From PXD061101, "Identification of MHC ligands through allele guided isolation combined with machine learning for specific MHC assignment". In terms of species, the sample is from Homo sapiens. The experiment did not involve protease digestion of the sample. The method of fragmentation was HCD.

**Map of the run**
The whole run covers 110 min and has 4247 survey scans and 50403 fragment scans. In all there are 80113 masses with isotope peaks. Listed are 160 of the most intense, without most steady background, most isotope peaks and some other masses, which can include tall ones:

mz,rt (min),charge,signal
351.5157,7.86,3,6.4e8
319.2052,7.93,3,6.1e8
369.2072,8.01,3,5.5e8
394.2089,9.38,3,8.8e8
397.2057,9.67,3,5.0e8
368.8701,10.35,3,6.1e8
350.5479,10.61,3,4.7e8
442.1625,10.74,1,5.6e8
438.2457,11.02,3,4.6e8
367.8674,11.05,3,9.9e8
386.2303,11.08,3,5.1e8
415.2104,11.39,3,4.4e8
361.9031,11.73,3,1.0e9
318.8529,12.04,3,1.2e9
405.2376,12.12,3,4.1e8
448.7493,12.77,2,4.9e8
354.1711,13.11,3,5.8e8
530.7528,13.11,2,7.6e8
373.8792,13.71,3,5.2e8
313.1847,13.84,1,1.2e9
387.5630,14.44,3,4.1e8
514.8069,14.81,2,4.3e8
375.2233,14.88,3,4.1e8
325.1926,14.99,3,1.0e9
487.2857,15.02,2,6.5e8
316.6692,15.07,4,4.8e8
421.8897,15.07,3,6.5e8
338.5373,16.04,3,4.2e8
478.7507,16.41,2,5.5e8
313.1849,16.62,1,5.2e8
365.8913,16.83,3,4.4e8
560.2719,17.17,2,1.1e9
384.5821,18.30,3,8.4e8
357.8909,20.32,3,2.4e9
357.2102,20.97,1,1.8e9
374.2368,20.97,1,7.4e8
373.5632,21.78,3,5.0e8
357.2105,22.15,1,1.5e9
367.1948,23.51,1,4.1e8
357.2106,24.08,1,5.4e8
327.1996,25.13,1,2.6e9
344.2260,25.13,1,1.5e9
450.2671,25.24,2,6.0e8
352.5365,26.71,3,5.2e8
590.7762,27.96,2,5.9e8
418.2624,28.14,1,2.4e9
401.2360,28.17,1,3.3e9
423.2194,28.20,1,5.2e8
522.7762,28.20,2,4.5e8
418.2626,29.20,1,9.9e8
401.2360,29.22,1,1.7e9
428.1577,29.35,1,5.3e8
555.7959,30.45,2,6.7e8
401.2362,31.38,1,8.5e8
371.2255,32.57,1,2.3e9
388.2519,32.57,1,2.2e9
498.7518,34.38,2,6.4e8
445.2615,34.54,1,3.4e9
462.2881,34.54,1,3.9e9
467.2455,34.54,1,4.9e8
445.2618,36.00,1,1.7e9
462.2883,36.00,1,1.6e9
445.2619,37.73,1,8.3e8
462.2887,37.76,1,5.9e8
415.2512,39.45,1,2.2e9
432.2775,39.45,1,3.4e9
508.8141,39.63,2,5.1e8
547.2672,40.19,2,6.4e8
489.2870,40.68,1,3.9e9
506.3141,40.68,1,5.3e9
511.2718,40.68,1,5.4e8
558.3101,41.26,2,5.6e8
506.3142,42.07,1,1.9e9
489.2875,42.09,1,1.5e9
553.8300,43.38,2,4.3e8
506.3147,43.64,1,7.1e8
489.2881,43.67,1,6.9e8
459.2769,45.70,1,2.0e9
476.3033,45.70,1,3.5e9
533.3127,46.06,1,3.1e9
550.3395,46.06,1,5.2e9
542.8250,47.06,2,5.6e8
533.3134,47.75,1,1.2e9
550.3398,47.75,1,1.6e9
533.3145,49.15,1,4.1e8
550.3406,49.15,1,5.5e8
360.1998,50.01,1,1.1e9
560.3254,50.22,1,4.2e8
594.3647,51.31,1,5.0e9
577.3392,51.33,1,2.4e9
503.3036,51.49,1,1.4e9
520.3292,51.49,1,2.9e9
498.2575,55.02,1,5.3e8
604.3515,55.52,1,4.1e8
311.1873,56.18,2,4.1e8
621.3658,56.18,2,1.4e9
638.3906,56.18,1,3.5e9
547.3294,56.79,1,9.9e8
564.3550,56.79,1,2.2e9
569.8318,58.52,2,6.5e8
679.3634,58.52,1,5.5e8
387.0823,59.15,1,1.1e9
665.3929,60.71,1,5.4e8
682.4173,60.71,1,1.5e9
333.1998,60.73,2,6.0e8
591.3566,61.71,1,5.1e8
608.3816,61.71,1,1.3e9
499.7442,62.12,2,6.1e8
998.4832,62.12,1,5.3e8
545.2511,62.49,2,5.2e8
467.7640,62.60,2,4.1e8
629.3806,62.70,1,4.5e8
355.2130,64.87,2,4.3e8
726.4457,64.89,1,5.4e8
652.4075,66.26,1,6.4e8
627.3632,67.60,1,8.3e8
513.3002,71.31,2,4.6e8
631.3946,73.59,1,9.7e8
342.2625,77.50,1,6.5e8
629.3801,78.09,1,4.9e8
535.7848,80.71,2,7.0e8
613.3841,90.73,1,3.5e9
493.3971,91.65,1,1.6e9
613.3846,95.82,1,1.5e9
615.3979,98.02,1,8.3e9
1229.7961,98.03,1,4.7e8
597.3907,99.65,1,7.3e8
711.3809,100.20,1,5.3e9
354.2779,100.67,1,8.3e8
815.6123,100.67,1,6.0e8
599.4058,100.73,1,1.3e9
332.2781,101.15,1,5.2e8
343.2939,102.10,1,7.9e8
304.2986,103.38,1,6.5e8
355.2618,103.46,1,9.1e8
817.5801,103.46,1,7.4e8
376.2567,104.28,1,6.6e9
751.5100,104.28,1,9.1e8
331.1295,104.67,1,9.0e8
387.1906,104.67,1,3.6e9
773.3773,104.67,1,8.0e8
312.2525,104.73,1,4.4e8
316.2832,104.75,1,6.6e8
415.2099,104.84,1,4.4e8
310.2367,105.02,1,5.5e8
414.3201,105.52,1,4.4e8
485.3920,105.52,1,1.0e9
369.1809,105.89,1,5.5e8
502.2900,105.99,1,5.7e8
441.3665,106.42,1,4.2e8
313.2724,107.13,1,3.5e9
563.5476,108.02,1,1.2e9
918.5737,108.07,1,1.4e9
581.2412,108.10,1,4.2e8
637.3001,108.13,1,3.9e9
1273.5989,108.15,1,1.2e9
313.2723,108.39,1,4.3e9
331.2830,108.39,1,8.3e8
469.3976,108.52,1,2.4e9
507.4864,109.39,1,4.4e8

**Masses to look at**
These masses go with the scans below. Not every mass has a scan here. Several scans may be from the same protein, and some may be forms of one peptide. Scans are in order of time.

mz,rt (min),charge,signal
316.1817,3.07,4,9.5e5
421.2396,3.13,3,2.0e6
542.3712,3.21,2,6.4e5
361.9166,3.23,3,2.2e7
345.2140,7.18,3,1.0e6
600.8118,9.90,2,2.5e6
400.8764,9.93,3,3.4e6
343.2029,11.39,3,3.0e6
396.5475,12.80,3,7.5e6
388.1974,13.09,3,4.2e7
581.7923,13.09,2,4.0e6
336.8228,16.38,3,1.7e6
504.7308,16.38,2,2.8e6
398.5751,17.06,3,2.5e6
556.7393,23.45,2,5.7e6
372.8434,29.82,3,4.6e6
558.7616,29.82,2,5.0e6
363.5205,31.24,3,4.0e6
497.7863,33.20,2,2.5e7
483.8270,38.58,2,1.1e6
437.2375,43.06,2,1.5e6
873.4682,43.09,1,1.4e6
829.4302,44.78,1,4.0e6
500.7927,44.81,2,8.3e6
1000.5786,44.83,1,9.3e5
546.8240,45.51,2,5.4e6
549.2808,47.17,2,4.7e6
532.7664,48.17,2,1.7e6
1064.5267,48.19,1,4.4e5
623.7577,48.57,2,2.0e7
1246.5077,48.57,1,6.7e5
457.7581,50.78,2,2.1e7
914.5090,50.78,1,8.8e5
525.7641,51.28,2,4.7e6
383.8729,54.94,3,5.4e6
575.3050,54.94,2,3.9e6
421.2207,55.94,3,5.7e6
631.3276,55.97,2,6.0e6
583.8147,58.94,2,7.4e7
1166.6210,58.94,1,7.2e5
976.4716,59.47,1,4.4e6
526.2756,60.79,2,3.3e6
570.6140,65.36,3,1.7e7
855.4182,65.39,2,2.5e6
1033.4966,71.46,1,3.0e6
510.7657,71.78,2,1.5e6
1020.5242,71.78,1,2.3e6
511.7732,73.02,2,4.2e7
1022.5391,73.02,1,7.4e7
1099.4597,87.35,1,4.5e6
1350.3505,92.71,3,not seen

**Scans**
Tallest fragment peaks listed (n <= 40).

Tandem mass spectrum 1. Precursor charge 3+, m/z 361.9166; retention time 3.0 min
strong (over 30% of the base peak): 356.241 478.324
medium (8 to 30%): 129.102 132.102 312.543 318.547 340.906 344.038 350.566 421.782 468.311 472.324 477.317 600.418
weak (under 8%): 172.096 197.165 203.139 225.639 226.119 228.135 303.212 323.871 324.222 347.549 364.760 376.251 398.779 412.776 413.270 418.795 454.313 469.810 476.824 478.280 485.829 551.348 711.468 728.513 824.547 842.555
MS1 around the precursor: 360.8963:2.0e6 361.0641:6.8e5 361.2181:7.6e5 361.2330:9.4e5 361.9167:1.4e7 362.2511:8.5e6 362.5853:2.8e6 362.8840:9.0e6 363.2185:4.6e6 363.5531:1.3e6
Possible peptides:
1. KINKKRIAL (99%)
Annotation: {"356.241": "precursor-NH3+++", "478.324": "y8++", "421.782": "y7++", "132.102": "y1", "600.418": "y5", "468.311": "b8-NH3++", "472.324": "y4", "728.513": "y6", "413.270": "y7-NH3++", "469.810": "y8-NH3++", "842.555": "y7", "203.139": "y2", "454.313": "y4-H2O", "376.251": "b6-NH3++", "364.760": "y6++", "476.824": "b8++", "228.135": "int. IN"}

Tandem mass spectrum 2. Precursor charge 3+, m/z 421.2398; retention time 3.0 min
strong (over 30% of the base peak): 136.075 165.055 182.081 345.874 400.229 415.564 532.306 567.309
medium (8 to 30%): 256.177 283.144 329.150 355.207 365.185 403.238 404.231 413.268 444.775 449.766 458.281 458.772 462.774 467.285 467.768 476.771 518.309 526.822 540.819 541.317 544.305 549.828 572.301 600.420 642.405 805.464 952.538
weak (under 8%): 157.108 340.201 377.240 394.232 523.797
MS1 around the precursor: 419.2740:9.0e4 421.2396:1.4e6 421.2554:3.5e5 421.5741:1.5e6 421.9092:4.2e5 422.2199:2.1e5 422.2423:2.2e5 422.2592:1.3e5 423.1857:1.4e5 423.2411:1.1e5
Possible peptides:
1. KTRKQKYFY (98%)
Annotation: {"136.075": "imm Y", "182.081": "y1", "415.564": "precursor-NH3+++", "567.309": "y8++", "532.306": "b8-NH3++", "541.317": "b8++ iso1", "540.819": "b8++", "458.772": "b7-NH3++", "329.150": "y2", "642.405": "b5", "467.285": "b7++", "458.281": "b7-H2O++", "377.240": "b6-NH3++"}

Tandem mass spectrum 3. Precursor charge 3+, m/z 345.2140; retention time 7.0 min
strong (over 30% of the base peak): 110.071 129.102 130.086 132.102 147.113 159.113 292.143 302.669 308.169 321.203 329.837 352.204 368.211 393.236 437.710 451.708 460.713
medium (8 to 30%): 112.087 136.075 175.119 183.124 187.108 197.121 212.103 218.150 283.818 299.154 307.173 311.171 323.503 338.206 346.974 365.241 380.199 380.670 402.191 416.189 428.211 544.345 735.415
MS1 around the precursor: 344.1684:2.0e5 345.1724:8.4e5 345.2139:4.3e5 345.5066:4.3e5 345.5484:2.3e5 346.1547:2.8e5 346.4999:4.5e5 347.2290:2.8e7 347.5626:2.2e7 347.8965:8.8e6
Possible peptides:
1. RVHPNVLAK (99%)
Annotation: {"129.102": "y1-H2O", "393.236": "b3", "302.669": "b5++", "352.204": "b6++", "321.203": "y6++", "110.071": "imm H", "130.086": "y1-NH3", "147.113": "y1", "365.241": "a3", "544.345": "y5", "218.150": "y2", "112.087": "imm R-NH3", "311.171": "int. PNV", "197.121": "b3++"}

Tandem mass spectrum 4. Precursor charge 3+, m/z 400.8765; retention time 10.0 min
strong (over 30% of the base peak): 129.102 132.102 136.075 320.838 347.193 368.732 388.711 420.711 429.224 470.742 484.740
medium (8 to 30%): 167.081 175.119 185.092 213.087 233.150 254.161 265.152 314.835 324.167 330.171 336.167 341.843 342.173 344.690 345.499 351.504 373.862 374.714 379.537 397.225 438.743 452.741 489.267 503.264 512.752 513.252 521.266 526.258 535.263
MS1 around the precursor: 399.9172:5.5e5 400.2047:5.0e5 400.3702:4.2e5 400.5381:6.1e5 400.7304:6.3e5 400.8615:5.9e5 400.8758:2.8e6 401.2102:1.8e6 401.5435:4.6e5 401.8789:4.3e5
Possible peptides:
1. RPRPEGM(+15.99)QTL (98%)
Annotation: {"420.711": "b7++", "132.102": "y1", "484.740": "b8++", "347.193": "b6++", "526.258": "b9-H2O++", "535.263": "b9++", "233.150": "y2", "254.161": "b2"}

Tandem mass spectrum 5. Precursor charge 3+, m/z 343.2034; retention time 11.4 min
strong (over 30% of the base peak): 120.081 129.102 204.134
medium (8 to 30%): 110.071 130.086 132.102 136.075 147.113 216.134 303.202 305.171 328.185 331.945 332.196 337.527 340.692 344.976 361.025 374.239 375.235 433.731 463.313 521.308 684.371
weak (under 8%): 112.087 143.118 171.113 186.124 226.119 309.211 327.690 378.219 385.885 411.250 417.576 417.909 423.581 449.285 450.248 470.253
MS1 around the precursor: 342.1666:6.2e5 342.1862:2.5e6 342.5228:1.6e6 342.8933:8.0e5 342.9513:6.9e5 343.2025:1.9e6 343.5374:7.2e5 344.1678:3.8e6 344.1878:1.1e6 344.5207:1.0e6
Possible peptides:
1. KSKYFAVGK (99%)
Annotation: {"129.102": "y1-H2O", "120.081": "imm F", "204.134": "y2", "147.113": "y1", "130.086": "y1-NH3", "136.075": "imm Y", "374.239": "y4", "684.371": "y6", "303.202": "y3", "337.527": "precursor-NH3+++", "521.308": "y5", "216.134": "b2", "186.124": "y2-H2O", "450.248": "y8++"}

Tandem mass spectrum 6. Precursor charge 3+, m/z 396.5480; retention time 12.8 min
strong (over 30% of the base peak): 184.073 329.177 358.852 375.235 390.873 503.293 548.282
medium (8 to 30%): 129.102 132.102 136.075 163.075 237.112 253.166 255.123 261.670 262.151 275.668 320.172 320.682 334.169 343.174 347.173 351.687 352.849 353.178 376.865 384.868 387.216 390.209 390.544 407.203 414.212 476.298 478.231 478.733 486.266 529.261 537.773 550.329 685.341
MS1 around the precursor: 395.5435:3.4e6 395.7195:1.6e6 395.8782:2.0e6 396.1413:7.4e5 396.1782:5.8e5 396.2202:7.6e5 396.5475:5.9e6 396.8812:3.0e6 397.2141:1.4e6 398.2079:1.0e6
Possible peptides:
1. LRYDHQSRL (99%)
Annotation: {"503.293": "y4", "548.282": "b4", "358.852": "y8+++", "390.873": "precursor-NH3+++", "375.235": "y3", "390.544": "precursor-H2O+++", "136.075": "imm Y", "343.174": "b5++", "685.341": "b5", "486.266": "y4-NH3", "320.682": "y5++", "253.166": "b2-NH3", "320.172": "int. RY", "132.102": "y1", "334.169": "b5-H2O++", "407.203": "b6++", "529.261": "y8-NH3++", "537.773": "y8++"}

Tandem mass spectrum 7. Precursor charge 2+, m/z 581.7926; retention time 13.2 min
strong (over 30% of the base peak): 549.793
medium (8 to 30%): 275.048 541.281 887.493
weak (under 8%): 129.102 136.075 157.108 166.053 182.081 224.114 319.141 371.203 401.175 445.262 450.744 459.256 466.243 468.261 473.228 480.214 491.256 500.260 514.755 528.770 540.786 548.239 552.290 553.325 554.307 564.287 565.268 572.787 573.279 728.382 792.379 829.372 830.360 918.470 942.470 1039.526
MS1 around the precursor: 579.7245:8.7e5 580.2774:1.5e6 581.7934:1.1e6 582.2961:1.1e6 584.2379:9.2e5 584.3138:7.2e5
Possible peptides:
1. RVDGRM(+15.99)LHY (90%)
Annotation: {"549.793": "precursor-CH4SO++", "573.279": "precursor-NH3++", "371.203": "b3", "491.256": "b8++", "572.787": "precursor-H2O++", "728.382": "y6-CH4SO", "136.075": "imm Y", "792.379": "y6", "182.081": "y1", "319.141": "y2"}

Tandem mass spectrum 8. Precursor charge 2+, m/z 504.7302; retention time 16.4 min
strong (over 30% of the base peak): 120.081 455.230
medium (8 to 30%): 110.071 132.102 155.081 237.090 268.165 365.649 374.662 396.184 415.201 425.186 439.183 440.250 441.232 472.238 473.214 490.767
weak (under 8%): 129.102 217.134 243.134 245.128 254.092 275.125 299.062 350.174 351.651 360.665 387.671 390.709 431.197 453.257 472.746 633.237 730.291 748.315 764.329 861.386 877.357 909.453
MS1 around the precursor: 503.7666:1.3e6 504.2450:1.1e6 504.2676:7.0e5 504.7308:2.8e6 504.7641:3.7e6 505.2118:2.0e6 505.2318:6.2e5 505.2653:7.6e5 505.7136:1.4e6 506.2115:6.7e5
Possible peptides:
1. FPHHDNEL (98%)
Annotation: {"120.081": "imm F", "132.102": "y1", "374.662": "b6++", "439.183": "b7++", "110.071": "imm H", "243.134": "y2-H2O", "877.357": "b7", "431.197": "y7++", "730.291": "int. PHHDNE", "861.386": "y7", "764.329": "y6", "748.315": "b6", "245.128": "b2", "217.134": "a2"}

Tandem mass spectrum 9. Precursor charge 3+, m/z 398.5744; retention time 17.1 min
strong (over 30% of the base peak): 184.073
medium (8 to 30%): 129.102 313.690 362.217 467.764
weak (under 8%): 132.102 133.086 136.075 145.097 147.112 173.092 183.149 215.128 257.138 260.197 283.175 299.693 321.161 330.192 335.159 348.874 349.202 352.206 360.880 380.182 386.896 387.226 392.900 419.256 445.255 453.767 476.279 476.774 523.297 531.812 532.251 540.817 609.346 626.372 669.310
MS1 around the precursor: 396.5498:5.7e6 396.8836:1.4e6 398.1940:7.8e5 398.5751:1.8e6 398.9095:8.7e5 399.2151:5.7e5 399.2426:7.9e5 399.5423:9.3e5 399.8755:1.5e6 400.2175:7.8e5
Possible peptides:
1. RLRAEPPNKL (99%)
Annotation: {"467.764": "b8++", "313.690": "b5++", "362.217": "b6++", "392.900": "precursor-NH3+++", "531.812": "b9++", "132.102": "y1", "609.346": "b5-NH3", "260.197": "y2", "523.297": "b9-NH3++", "626.372": "b5"}

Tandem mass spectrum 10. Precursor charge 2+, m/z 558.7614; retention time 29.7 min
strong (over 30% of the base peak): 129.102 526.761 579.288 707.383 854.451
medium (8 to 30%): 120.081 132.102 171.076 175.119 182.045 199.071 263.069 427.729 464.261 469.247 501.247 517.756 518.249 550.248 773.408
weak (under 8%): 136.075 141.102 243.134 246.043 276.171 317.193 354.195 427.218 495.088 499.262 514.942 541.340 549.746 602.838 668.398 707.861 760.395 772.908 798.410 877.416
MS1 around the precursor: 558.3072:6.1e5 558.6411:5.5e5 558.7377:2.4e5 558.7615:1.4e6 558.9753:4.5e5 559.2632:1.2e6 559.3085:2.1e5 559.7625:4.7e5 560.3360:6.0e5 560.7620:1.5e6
Possible peptides:
1. DM(+15.99)FKDFAAR (99%)
Annotation: {"526.761": "precursor-CH4SO++", "579.288": "y5", "854.451": "y7", "707.383": "y6", "263.069": "b2", "464.261": "y4", "501.247": "y8++", "120.081": "imm F", "427.729": "y7++", "469.247": "y8-CH4SO++", "175.119": "y1", "199.071": "b2-CH4SO", "550.248": "precursor-NH3++", "276.171": "int. FK", "354.195": "y6++", "317.193": "y3"}

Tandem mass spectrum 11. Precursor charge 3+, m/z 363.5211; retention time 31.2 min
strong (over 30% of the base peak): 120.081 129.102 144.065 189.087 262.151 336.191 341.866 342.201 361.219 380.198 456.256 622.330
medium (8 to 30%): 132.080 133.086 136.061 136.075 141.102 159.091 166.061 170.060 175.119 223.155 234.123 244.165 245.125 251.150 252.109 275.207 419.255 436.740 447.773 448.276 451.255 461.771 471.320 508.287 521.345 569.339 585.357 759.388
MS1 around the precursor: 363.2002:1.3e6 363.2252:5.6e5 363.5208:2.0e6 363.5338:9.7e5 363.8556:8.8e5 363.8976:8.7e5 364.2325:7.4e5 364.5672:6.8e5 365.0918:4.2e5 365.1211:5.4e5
Possible peptides:
1. DTLHNFVSR (99%)
Annotation: {"120.081": "imm F", "262.151": "y2", "622.330": "y5", "380.198": "y6++", "189.087": "a2", "361.219": "y3", "251.150": "int. LH", "436.740": "y7++", "508.287": "y4", "175.119": "y1", "759.388": "y6", "223.155": "int. LH-CO", "245.125": "y2-NH3", "252.109": "int. HN"}

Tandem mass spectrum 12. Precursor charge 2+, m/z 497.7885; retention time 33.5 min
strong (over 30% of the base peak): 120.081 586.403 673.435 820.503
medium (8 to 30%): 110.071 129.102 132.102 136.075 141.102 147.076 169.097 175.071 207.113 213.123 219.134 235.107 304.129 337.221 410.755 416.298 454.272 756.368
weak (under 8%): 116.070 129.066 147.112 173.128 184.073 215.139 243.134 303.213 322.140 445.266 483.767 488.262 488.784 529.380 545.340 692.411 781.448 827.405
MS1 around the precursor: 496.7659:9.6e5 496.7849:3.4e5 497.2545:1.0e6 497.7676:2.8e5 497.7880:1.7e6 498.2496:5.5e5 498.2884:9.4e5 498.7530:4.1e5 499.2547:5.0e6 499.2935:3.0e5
Possible peptides:
1. SSFSGLLRK (99%)
Annotation: {"120.081": "imm F", "673.435": "y6", "586.403": "y5", "820.503": "y7", "410.755": "y7++", "129.102": "y1-H2O", "147.076": "a2", "175.071": "b2", "304.129": "b3-H2O", "207.113": "int. SF-CO", "454.272": "y8++", "337.221": "y6++", "416.298": "y3", "235.107": "int. SF", "488.784": "precursor-H2O++", "322.140": "b3", "147.112": "y1", "529.380": "y4", "445.266": "y8-H2O++", "303.213": "y2"}

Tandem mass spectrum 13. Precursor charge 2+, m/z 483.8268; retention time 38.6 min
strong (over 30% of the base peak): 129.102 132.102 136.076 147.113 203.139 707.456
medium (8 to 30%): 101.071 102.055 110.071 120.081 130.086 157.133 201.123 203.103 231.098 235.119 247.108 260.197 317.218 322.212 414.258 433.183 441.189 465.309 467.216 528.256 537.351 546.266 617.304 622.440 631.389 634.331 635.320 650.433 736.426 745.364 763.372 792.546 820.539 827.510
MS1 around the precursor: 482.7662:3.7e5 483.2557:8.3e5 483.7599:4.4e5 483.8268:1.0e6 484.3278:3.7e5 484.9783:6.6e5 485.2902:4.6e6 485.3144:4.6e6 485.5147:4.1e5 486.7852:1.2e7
Possible peptides:
1. RIAPVIGLK (99%)
Annotation: {"129.102": "y1-H2O", "707.456": "b7", "147.113": "y1", "537.351": "b5", "792.546": "a8", "820.539": "b8", "130.086": "y1-NH3", "317.218": "y3", "650.433": "b6", "260.197": "y2", "622.440": "a6"}

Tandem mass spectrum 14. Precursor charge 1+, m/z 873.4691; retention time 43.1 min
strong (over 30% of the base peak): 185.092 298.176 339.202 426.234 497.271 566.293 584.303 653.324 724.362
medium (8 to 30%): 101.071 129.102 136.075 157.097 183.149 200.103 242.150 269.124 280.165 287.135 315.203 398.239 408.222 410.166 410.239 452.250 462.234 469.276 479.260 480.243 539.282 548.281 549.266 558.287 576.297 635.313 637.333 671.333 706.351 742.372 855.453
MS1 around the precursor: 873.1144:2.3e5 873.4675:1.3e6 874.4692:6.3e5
Possible peptides:
1. SPLQASSAL (99%)
Annotation: {"426.234": "b4", "497.271": "b5", "339.202": "int. PLQ", "724.362": "b8-H2O", "298.176": "b3", "566.293": "b6-H2O", "185.092": "b2", "653.324": "b7-H2O", "584.303": "b6", "742.372": "b8", "479.260": "b5-H2O", "410.239": "int. PLQA", "469.276": "a5", "242.150": "int. LQ", "576.297": "y6", "671.333": "b7", "200.103": "int. QA", "558.287": "y6-H2O", "157.097": "a2", "480.243": "b5-NH3", "287.135": "int. QAS", "398.239": "a4", "101.071": "imm Q", "408.222": "b4-H2O", "269.124": "int. QAS-H2O", "855.453": "precursor-H2O"}

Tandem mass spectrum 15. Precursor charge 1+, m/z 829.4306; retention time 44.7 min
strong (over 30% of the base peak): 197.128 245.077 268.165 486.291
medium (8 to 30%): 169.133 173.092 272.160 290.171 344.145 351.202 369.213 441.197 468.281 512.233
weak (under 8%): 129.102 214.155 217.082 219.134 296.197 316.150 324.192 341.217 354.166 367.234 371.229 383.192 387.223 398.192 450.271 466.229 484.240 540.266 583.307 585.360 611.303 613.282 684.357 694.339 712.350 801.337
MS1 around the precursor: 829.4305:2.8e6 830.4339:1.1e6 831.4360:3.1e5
Possible peptides:
1. DEVPVATV (99%)
Annotation: {"486.291": "y5", "268.165": "int. PVA", "197.128": "int. VP", "245.077": "b2", "369.213": "int. PVAT", "169.133": "int. VP-CO", "468.281": "y5-H2O", "344.145": "b3", "441.197": "b4", "290.171": "y3", "173.092": "int. AT", "272.160": "y3-H2O", "611.303": "b6", "540.266": "b5", "585.360": "y6", "583.307": "a6", "712.350": "b7", "217.082": "a2", "219.134": "y2", "296.197": "int. VPV", "316.150": "a3", "684.357": "a7", "694.339": "b7-H2O", "371.229": "y4-H2O", "367.234": "int. VPVA"}

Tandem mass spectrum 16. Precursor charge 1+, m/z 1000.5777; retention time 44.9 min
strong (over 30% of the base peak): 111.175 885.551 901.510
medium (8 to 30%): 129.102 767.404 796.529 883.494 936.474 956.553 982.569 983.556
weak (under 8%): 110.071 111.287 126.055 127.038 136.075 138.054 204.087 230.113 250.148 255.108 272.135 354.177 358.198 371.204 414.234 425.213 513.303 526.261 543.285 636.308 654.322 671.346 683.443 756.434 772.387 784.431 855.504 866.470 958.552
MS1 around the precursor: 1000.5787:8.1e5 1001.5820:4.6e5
Possible peptides:
1. DRVATQLVV (99%)
Annotation: {"885.551": "y8", "983.556": "precursor-NH3", "883.494": "b8", "767.404": "b7-NH3", "982.569": "precursor-H2O", "654.322": "b6-NH3", "784.431": "b7", "866.470": "b8-NH3", "425.213": "b4-NH3", "855.504": "a8", "756.434": "a7", "671.346": "b6", "414.234": "int. ATQL", "371.204": "b3", "272.135": "b2", "543.285": "b5", "526.261": "b5-NH3", "230.113": "int. TQ"}

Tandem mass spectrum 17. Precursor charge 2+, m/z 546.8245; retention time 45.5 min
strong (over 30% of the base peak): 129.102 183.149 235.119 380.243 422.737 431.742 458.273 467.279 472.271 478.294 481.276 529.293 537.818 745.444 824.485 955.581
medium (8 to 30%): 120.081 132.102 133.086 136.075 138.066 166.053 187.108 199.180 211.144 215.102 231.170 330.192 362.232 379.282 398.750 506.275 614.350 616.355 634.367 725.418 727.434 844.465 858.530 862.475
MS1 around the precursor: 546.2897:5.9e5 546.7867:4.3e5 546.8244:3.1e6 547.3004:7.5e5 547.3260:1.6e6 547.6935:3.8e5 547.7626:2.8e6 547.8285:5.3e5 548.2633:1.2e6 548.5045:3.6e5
Possible peptides:
1. HPISAKLDVL (99%)
Annotation: {"537.818": "precursor-H2O++", "235.119": "b2", "431.742": "b8++", "955.581": "y9", "478.294": "y9++", "481.276": "b9++", "745.444": "y7", "183.149": "int. PI-CO", "422.737": "b8-H2O++", "472.271": "b9-H2O++", "187.108": "int. DV-CO", "844.465": "b8-H2O", "231.170": "y2", "215.102": "int. DV", "132.102": "y1", "330.192": "b3-H2O", "858.530": "y8", "211.144": "int. PI", "727.434": "y7-H2O", "634.367": "b6", "506.275": "b5", "862.475": "b8", "616.355": "b6-H2O"}

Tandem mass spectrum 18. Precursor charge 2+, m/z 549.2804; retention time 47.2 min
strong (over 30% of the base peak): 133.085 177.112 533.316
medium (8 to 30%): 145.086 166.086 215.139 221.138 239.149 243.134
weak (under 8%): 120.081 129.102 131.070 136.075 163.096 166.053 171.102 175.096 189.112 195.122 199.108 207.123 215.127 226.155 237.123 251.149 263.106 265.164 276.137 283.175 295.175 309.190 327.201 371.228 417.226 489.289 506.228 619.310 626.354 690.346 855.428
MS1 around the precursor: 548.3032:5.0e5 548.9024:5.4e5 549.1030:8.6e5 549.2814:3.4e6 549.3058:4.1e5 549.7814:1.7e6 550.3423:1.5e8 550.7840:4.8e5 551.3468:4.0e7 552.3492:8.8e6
Possible peptides:
1. LENLDYLAF (35%)
2. LETEM(+15.99)KIAF (25%)
Another sequence also explains some of the peaks.
Annotation under the best match: {"215.139": "a2", "166.086": "y1", "243.134": "b2", "120.081": "imm F", "237.123": "y2", "136.075": "imm Y", "855.428": "y7"}

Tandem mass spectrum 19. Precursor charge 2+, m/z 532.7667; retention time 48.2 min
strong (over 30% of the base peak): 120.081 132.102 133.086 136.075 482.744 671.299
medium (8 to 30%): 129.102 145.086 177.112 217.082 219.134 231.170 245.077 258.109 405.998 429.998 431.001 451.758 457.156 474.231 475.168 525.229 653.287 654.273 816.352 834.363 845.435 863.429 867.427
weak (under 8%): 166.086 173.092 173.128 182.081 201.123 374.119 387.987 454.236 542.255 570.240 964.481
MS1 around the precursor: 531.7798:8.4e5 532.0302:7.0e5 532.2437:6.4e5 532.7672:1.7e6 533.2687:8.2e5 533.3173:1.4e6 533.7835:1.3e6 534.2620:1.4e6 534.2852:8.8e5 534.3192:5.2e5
Possible peptides:
1. QPSTQEYVL (99%)
Annotation: {"136.075": "imm Y", "132.102": "y1", "671.299": "b6", "654.273": "b6-NH3", "653.287": "b6-H2O", "834.363": "b7", "816.352": "b7-H2O", "231.170": "y2", "525.229": "b5-NH3", "542.255": "b5"}

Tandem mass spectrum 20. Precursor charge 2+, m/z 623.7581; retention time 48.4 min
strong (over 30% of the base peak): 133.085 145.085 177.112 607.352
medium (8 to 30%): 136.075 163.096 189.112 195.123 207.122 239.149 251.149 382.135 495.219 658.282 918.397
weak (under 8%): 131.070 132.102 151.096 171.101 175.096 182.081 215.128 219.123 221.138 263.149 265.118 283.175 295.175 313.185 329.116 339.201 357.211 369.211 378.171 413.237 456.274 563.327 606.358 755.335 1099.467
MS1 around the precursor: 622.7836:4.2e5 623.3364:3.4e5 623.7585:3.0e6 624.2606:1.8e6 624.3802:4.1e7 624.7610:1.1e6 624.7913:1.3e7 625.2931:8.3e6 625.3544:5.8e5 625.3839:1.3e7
Possible peptides:
1. DEHIYPYM(+15.99)Y (90%)
Annotation: {"658.282": "b5", "136.075": "imm Y", "918.397": "b7", "495.219": "b4", "382.135": "b3", "182.081": "y1", "329.116": "y2", "755.335": "b6", "265.118": "y2-CH4SO", "378.171": "b6++"}

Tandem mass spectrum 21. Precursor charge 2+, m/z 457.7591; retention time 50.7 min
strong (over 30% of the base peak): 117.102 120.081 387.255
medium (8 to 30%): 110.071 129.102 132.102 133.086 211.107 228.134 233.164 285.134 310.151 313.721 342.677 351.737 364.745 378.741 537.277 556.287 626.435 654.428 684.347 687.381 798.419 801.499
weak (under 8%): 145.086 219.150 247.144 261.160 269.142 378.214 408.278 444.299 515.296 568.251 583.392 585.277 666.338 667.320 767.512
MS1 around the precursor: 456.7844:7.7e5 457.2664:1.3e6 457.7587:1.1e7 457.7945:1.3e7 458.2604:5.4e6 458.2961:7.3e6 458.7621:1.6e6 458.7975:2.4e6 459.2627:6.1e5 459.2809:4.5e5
Possible peptides:
1. VQTAHFVL (98%)
Annotation: {"120.081": "imm F", "310.151": "int. TAH", "228.134": "b2", "132.102": "y1", "687.381": "y6", "537.277": "b5", "798.419": "y7-NH3", "684.347": "b6", "211.107": "b2-NH3", "110.071": "imm H", "342.677": "b6++", "285.134": "int. HF", "515.296": "y4", "667.320": "b6-NH3", "247.144": "int. FV", "219.150": "int. FV-CO", "269.142": "b5++", "666.338": "b6-H2O"}

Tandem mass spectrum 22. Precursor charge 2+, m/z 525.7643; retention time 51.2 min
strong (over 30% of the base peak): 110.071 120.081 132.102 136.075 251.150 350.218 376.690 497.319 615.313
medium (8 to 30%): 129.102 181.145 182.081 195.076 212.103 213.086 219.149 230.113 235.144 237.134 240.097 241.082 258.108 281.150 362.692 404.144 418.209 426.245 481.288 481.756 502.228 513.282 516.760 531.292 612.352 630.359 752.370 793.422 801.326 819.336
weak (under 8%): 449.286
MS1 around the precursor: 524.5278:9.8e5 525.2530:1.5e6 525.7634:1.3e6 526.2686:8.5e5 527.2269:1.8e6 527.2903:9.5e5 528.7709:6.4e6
Possible peptides:
1. QEYVLHVY (99%)
Annotation: {"136.075": "imm Y", "110.071": "imm H", "376.690": "b6-H2O++", "615.313": "b5-H2O", "251.150": "int. LH", "350.218": "int. VLH", "418.209": "y3", "531.292": "y4", "516.760": "precursor-H2O++", "230.113": "a2", "793.422": "y6", "237.134": "int. HV", "630.359": "y5", "241.082": "b2-NH3", "502.228": "b4-H2O", "258.108": "b2", "182.081": "y1", "281.150": "y2", "404.144": "b3-NH3", "752.370": "b6-H2O", "513.282": "y4-H2O", "240.097": "b2-H2O", "449.286": "int. VLHV"}

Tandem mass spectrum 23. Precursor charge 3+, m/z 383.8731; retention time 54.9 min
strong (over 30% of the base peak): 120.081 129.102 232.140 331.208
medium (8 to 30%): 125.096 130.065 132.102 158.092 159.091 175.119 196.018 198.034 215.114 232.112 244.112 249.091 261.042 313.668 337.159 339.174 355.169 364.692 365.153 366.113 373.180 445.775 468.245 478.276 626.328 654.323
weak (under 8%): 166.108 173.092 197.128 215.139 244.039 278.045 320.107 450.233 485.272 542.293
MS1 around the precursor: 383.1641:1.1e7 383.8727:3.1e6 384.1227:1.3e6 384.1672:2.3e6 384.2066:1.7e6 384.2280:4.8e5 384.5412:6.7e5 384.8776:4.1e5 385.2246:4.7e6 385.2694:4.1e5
Possible peptides:
1. ELKDWFVGR (99%)
Annotation: {"331.208": "y3", "120.081": "imm F", "232.140": "y2", "175.119": "y1", "468.245": "b4-H2O", "478.276": "y4", "654.323": "b5-H2O", "215.114": "y2-NH3", "159.091": "imm W", "158.092": "y1-NH3", "215.139": "a2", "166.108": "y3++"}

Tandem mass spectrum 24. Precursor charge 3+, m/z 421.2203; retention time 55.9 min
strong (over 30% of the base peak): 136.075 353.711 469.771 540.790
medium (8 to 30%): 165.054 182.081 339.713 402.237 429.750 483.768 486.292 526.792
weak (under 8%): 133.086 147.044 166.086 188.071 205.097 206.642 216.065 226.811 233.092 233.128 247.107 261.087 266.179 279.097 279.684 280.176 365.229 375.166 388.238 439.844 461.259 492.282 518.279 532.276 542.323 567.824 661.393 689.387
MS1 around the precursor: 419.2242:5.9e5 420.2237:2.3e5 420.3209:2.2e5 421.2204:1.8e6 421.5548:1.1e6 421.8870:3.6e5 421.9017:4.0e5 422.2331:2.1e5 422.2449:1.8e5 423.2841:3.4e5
Possible peptides:
1. RVRFFPYNY (99%)
Annotation: {"353.711": "b5++", "136.075": "imm Y", "540.790": "b8++", "483.768": "b7++", "182.081": "y1", "402.237": "b6++", "280.176": "b4++", "689.387": "b5-NH3", "206.642": "b3++", "532.276": "b8-NH3++", "279.097": "y2-NH3", "542.323": "b4-NH3", "375.166": "int. PYN"}

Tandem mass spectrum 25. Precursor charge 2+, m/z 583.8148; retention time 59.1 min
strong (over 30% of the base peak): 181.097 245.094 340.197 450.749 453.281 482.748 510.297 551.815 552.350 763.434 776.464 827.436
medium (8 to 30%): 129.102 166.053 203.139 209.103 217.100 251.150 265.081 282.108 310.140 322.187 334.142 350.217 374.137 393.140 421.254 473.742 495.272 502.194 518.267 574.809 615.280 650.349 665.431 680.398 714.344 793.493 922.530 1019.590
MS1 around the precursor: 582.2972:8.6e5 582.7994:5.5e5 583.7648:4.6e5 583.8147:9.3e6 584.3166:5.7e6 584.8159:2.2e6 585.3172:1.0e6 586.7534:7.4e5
Possible peptides:
1. M(+15.99)PEQIVIHAL (99%)
Annotation: {"340.197": "y3", "551.815": "precursor-CH4SO++", "482.748": "b8++", "552.350": "y5", "763.434": "b7-CH4SO", "827.436": "b7", "453.281": "y4", "181.097": "b2-CH4SO", "245.094": "b2", "776.464": "y7-NH3", "510.297": "y9++", "518.267": "b9++", "714.344": "b6", "209.103": "int. HA", "665.431": "y6", "793.493": "y7", "922.530": "y8", "502.194": "b4", "574.809": "precursor-H2O++", "350.217": "int. VIH", "251.150": "int. IH", "203.139": "y2", "615.280": "b5", "374.137": "b3", "1019.590": "y9", "310.140": "b3-CH4SO", "473.742": "b8-H2O++", "322.187": "y3-H2O", "680.398": "int. PEQIVI", "217.100": "a2", "650.349": "b6-CH4SO", "421.254": "int. VIHA"}

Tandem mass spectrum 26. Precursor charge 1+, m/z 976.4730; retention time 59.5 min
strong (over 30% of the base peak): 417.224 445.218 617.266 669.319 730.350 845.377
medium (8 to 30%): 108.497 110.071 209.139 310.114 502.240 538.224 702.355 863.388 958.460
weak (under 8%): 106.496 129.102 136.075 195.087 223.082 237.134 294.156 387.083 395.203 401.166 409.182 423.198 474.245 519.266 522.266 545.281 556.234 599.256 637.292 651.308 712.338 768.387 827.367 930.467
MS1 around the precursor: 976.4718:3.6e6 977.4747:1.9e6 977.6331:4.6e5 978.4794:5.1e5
Possible peptides:
1. (-17.03)-QPVHGDLDL (50%)
2. (-17.03)-QPVHGDIDL (50%)
These differ only by I and L, which have the same mass.
Annotation under the best match: {"617.266": "b6", "845.377": "b8", "445.218": "b4", "730.350": "b7", "669.319": "y6", "417.224": "a4", "702.355": "a7", "110.071": "imm H", "502.240": "b5", "958.460": "precursor-H2O", "310.114": "int. HGD", "209.139": "int. VH-CO", "423.198": "int. HGDL", "768.387": "y7", "195.087": "int. HG", "651.308": "y6-H2O", "474.245": "a5", "237.134": "int. VH", "827.367": "b8-H2O", "409.182": "int. VHGD", "599.256": "b6-H2O", "401.166": "int. GDLD", "712.338": "b7-H2O", "294.156": "int. VHG"}

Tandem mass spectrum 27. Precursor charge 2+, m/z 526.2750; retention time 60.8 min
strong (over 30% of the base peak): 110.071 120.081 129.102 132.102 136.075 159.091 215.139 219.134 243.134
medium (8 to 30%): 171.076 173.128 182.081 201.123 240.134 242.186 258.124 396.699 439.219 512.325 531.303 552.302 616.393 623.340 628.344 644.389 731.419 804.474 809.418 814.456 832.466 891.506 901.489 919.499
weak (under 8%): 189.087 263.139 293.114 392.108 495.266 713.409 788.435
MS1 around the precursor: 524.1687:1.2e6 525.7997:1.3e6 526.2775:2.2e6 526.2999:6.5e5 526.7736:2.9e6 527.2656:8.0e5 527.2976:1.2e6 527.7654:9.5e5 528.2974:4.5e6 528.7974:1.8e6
Possible peptides:
1. LEWAIKEY (99%)
Annotation: {"215.139": "a2", "159.091": "imm W", "136.075": "imm Y", "243.134": "b2", "809.418": "y6", "439.219": "y3", "623.340": "y5", "396.699": "y6-NH3++", "552.302": "y4", "182.081": "y1", "293.114": "y2-H2O"}

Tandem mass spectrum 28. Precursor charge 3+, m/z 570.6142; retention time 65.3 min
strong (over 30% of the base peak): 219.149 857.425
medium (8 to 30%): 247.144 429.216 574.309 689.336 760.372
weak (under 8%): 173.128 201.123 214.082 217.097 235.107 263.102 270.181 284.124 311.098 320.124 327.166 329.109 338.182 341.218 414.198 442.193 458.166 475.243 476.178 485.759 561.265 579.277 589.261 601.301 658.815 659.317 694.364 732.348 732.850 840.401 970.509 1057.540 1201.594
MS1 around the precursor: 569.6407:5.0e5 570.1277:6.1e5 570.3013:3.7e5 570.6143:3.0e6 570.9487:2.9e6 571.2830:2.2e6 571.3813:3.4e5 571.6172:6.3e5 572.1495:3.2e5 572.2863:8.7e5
Possible peptides:
1. FVFDGSSLPADVHRY (99%)
Annotation: {"857.425": "y7", "219.149": "a2", "247.144": "b2", "429.216": "y7++", "574.309": "y4", "760.372": "y6", "689.336": "y5", "263.102": "int. FD", "1057.540": "y9", "475.243": "y3", "970.509": "y8", "732.850": "y13++ iso1", "732.348": "y13++", "235.107": "int. FD-CO", "320.124": "int. FDG", "338.182": "y2", "1201.594": "y11", "601.301": "y11++", "659.317": "y12++ iso1", "658.815": "y12++", "840.401": "y7-NH3", "284.124": "int. PAD", "485.759": "y8++", "173.128": "int. SL-CO", "201.123": "int. SL"}

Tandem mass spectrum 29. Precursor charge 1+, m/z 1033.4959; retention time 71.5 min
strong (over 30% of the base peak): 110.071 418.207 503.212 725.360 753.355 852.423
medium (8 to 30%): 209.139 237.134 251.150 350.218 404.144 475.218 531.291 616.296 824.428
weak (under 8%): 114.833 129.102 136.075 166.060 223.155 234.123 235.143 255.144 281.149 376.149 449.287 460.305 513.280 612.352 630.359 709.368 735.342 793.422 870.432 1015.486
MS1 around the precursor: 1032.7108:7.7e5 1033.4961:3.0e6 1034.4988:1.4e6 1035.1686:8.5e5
Compared with scan 22, this peptide measures about 17.03 Da lighter. The peaks in common include scan 22's y2, y3, y4, y5 and y6.
Possible peptides:
1. (-17.03)-QEYVLHVY (99%)
Annotation: {"753.355": "b6", "110.071": "imm H", "503.212": "b4", "418.207": "y3", "852.423": "b7", "725.360": "a6", "237.134": "int. HV", "475.218": "a4", "616.296": "b5", "251.150": "int. LH", "404.144": "b3", "531.291": "y4", "350.218": "int. VLH", "824.428": "a7", "209.139": "int. HV-CO", "223.155": "int. LH-CO", "136.075": "imm Y", "1015.486": "precursor-H2O", "630.359": "y5", "281.149": "y2", "793.422": "y6", "376.149": "a3", "513.280": "y4-H2O", "449.287": "int. VLHV", "735.342": "b6-H2O"}

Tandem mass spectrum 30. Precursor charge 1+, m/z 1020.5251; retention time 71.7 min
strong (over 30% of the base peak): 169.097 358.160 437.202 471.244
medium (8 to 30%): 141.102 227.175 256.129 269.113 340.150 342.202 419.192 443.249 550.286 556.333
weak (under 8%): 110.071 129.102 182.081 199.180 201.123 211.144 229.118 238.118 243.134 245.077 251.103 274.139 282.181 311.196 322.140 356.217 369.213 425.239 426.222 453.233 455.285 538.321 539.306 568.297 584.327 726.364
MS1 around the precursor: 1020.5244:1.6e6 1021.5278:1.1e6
Possible peptides:
1. IEDLLPASY (99%)
Annotation: {"437.202": "y4", "358.160": "b3", "471.244": "b4", "169.097": "int. PA", "443.249": "a4", "269.113": "y2", "256.129": "int. PAS", "419.192": "y4-H2O", "342.202": "int. DLL", "141.102": "int. PA-CO", "550.286": "y5", "556.333": "a5", "340.150": "y3", "227.175": "int. LL", "584.327": "b5", "243.134": "b2", "229.118": "int. DL", "199.180": "int. LL-CO", "453.233": "b4-H2O", "182.081": "y1", "245.077": "int. ED", "251.103": "y2-H2O", "282.181": "int. LPA", "369.213": "int. LPAS", "201.123": "int. DL-CO", "322.140": "y3-H2O", "238.118": "int. PAS-H2O", "211.144": "int. LP"}

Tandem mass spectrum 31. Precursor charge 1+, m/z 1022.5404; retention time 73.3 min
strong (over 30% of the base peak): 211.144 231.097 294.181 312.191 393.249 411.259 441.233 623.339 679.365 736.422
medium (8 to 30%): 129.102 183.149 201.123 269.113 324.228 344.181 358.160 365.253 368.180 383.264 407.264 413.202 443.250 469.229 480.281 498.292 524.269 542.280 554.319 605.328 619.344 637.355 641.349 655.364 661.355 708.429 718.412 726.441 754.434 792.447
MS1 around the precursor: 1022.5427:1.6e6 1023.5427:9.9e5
Possible peptides:
1. TELPLTVSY (99%)
Annotation: {"294.181": "int. PLT-H2O", "679.365": "y6", "312.191": "int. PLT", "411.259": "int. PLTV", "736.422": "b7-H2O", "231.097": "b2", "441.233": "b4", "344.181": "b3", "498.292": "int. PLTVS", "637.355": "b6-H2O", "655.364": "b6", "269.113": "y2", "754.434": "b7", "661.355": "y6-H2O", "792.447": "y7", "554.319": "b5", "368.180": "y3", "726.441": "a7", "469.229": "y4", "324.228": "int. LPL"}

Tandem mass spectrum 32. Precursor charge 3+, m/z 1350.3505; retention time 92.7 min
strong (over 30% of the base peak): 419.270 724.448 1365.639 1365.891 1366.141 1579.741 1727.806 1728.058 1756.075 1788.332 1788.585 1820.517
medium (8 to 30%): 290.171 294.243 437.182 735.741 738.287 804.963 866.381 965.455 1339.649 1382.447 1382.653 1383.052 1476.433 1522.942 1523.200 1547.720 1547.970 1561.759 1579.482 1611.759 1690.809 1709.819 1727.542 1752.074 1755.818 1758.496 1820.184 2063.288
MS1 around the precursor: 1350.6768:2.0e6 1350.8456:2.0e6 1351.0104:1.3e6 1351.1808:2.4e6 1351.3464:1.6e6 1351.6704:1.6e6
Possible peptides: unidentified

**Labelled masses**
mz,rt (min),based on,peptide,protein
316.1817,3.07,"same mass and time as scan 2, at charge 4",KTRKQKYFY,CLK2
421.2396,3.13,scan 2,KTRKQKYFY,CLK2
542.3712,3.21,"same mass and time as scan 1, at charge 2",KINKKRIAL,RPL7
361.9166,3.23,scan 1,KINKKRIAL,RPL7
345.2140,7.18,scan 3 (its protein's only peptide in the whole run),RVHPNVLAK,RPUSD4 (rests on one peptide)
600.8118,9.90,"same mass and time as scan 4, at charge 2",RPRPEGM(+15.99)QTL,POLH
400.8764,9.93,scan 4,RPRPEGM(+15.99)QTL,POLH
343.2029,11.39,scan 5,KSKYFAVGK,MTR
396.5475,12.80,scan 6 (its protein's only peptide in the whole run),LRYDHQSRL,CSNK2A1 (or a close relative) (rests on one peptide)
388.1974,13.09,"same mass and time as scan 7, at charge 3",RVDGRM(+15.99)LHY,PPFIBP1
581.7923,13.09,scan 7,RVDGRM(+15.99)LHY,PPFIBP1
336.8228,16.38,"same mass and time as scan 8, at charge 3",FPHHDNEL,CARS1
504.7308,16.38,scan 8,FPHHDNEL,CARS1
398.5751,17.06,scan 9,RLRAEPPNKL,CLK2
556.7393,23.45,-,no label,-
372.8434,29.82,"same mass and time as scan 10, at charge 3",DM(+15.99)FKDFAAR,PPFIBP1
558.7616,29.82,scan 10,DM(+15.99)FKDFAAR,PPFIBP1
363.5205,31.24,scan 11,DTLHNFVSR,DST
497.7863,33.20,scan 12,SSFSGLLRK,IER5
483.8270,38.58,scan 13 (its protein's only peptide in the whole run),RIAPVIGLK,RPP38 (rests on one peptide)
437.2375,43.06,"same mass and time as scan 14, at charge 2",SPLQASSAL,DOT1L
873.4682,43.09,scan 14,SPLQASSAL,DOT1L
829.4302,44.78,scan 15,DEVPVATV,IER5
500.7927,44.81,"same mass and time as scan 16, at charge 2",DRVATQLVV,POLH
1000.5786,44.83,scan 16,DRVATQLVV,POLH
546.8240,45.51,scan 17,HPISAKLDVL,DST
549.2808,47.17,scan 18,LENLDYLAF (only a guess),-
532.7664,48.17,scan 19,QPSTQEYVL,SLAMF7
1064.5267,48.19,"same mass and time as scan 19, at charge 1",QPSTQEYVL,SLAMF7
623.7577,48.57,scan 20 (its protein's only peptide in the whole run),DEHIYPYM(+15.99)Y,MEN1 (rests on one peptide)
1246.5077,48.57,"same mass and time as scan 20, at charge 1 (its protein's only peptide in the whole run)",DEHIYPYM(+15.99)Y,MEN1 (rests on one peptide)
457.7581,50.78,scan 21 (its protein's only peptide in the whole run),VQTAHFVL,NUP37 (rests on one peptide)
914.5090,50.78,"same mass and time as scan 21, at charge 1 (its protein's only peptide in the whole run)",VQTAHFVL,NUP37 (rests on one peptide)
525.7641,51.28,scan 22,QEYVLHVY,SLAMF7
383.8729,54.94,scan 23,ELKDWFVGR,CPE
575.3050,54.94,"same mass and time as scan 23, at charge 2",ELKDWFVGR,CPE
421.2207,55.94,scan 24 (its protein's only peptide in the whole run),RVRFFPYNY,PDZD11 (rests on one peptide)
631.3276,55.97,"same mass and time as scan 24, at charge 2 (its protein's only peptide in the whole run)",RVRFFPYNY,PDZD11 (rests on one peptide)
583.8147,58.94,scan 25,M(+15.99)PEQIVIHAL,STAG2
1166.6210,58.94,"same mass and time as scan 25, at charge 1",M(+15.99)PEQIVIHAL,STAG2
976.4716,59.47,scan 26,(-17.03)-QPVHGDLDL (I or L uncertain),DST (or a close relative)
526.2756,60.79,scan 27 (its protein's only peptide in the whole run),LEWAIKEY,FLI1 (rests on one peptide)
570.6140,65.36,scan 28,FVFDGSSLPADVHRY,CLPTM1L
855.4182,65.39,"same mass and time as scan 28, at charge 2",FVFDGSSLPADVHRY,CLPTM1L
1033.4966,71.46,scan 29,(-17.03)-QEYVLHVY,SLAMF7
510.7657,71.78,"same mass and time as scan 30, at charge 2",IEDLLPASY,SGSM3
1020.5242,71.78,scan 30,IEDLLPASY,SGSM3
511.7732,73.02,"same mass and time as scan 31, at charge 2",TELPLTVSY,CLPTM1L
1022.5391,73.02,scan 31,TELPLTVSY,CLPTM1L
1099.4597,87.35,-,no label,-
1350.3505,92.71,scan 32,no label,-

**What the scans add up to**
- Scans 2 and 9: 2 peptides of Dual specificity protein kinase CLK2 (CLK2, P49760). These scans cover residues 407-415 and 481-490 of its 499 residues.
- Scans 4 and 16: 2 peptides of DNA polymerase eta (POLH, Q9Y253). These scans cover residues 360-368 and 695-704 of its 713 residues.
- Scans 7 and 10: 2 peptides of Liprin-beta-1 (PPFIBP1, Q86W92). These scans cover residues 744-752 and 990-998 of its 1011 residues.
- Scans 11, 17 and 26: 3 peptides of Dystonin (DST, Q03001). These scans cover residues 699-707, 4873-4882 and 6841-6849 of its 7570 residues. 1 of the peptides could also come from a close relative.
- Scans 12 and 15: 2 peptides of Immediate early response gene 5 protein (IER5, Q5VY09). These scans cover residues 115-122 and 275-283 of its 327 residues.
- Scans 19, 22 and 29: 2 peptides of SLAM family member 7 (SLAMF7, Q9NQ25). These scans cover residues 114-125 of its 335 residues.
- Scans 28 and 31: 2 peptides of Lipid scramblase CLPTM1L (CLPTM1L, Q96KA5). These scans cover residues 183-197 and 233-241 of its 538 residues.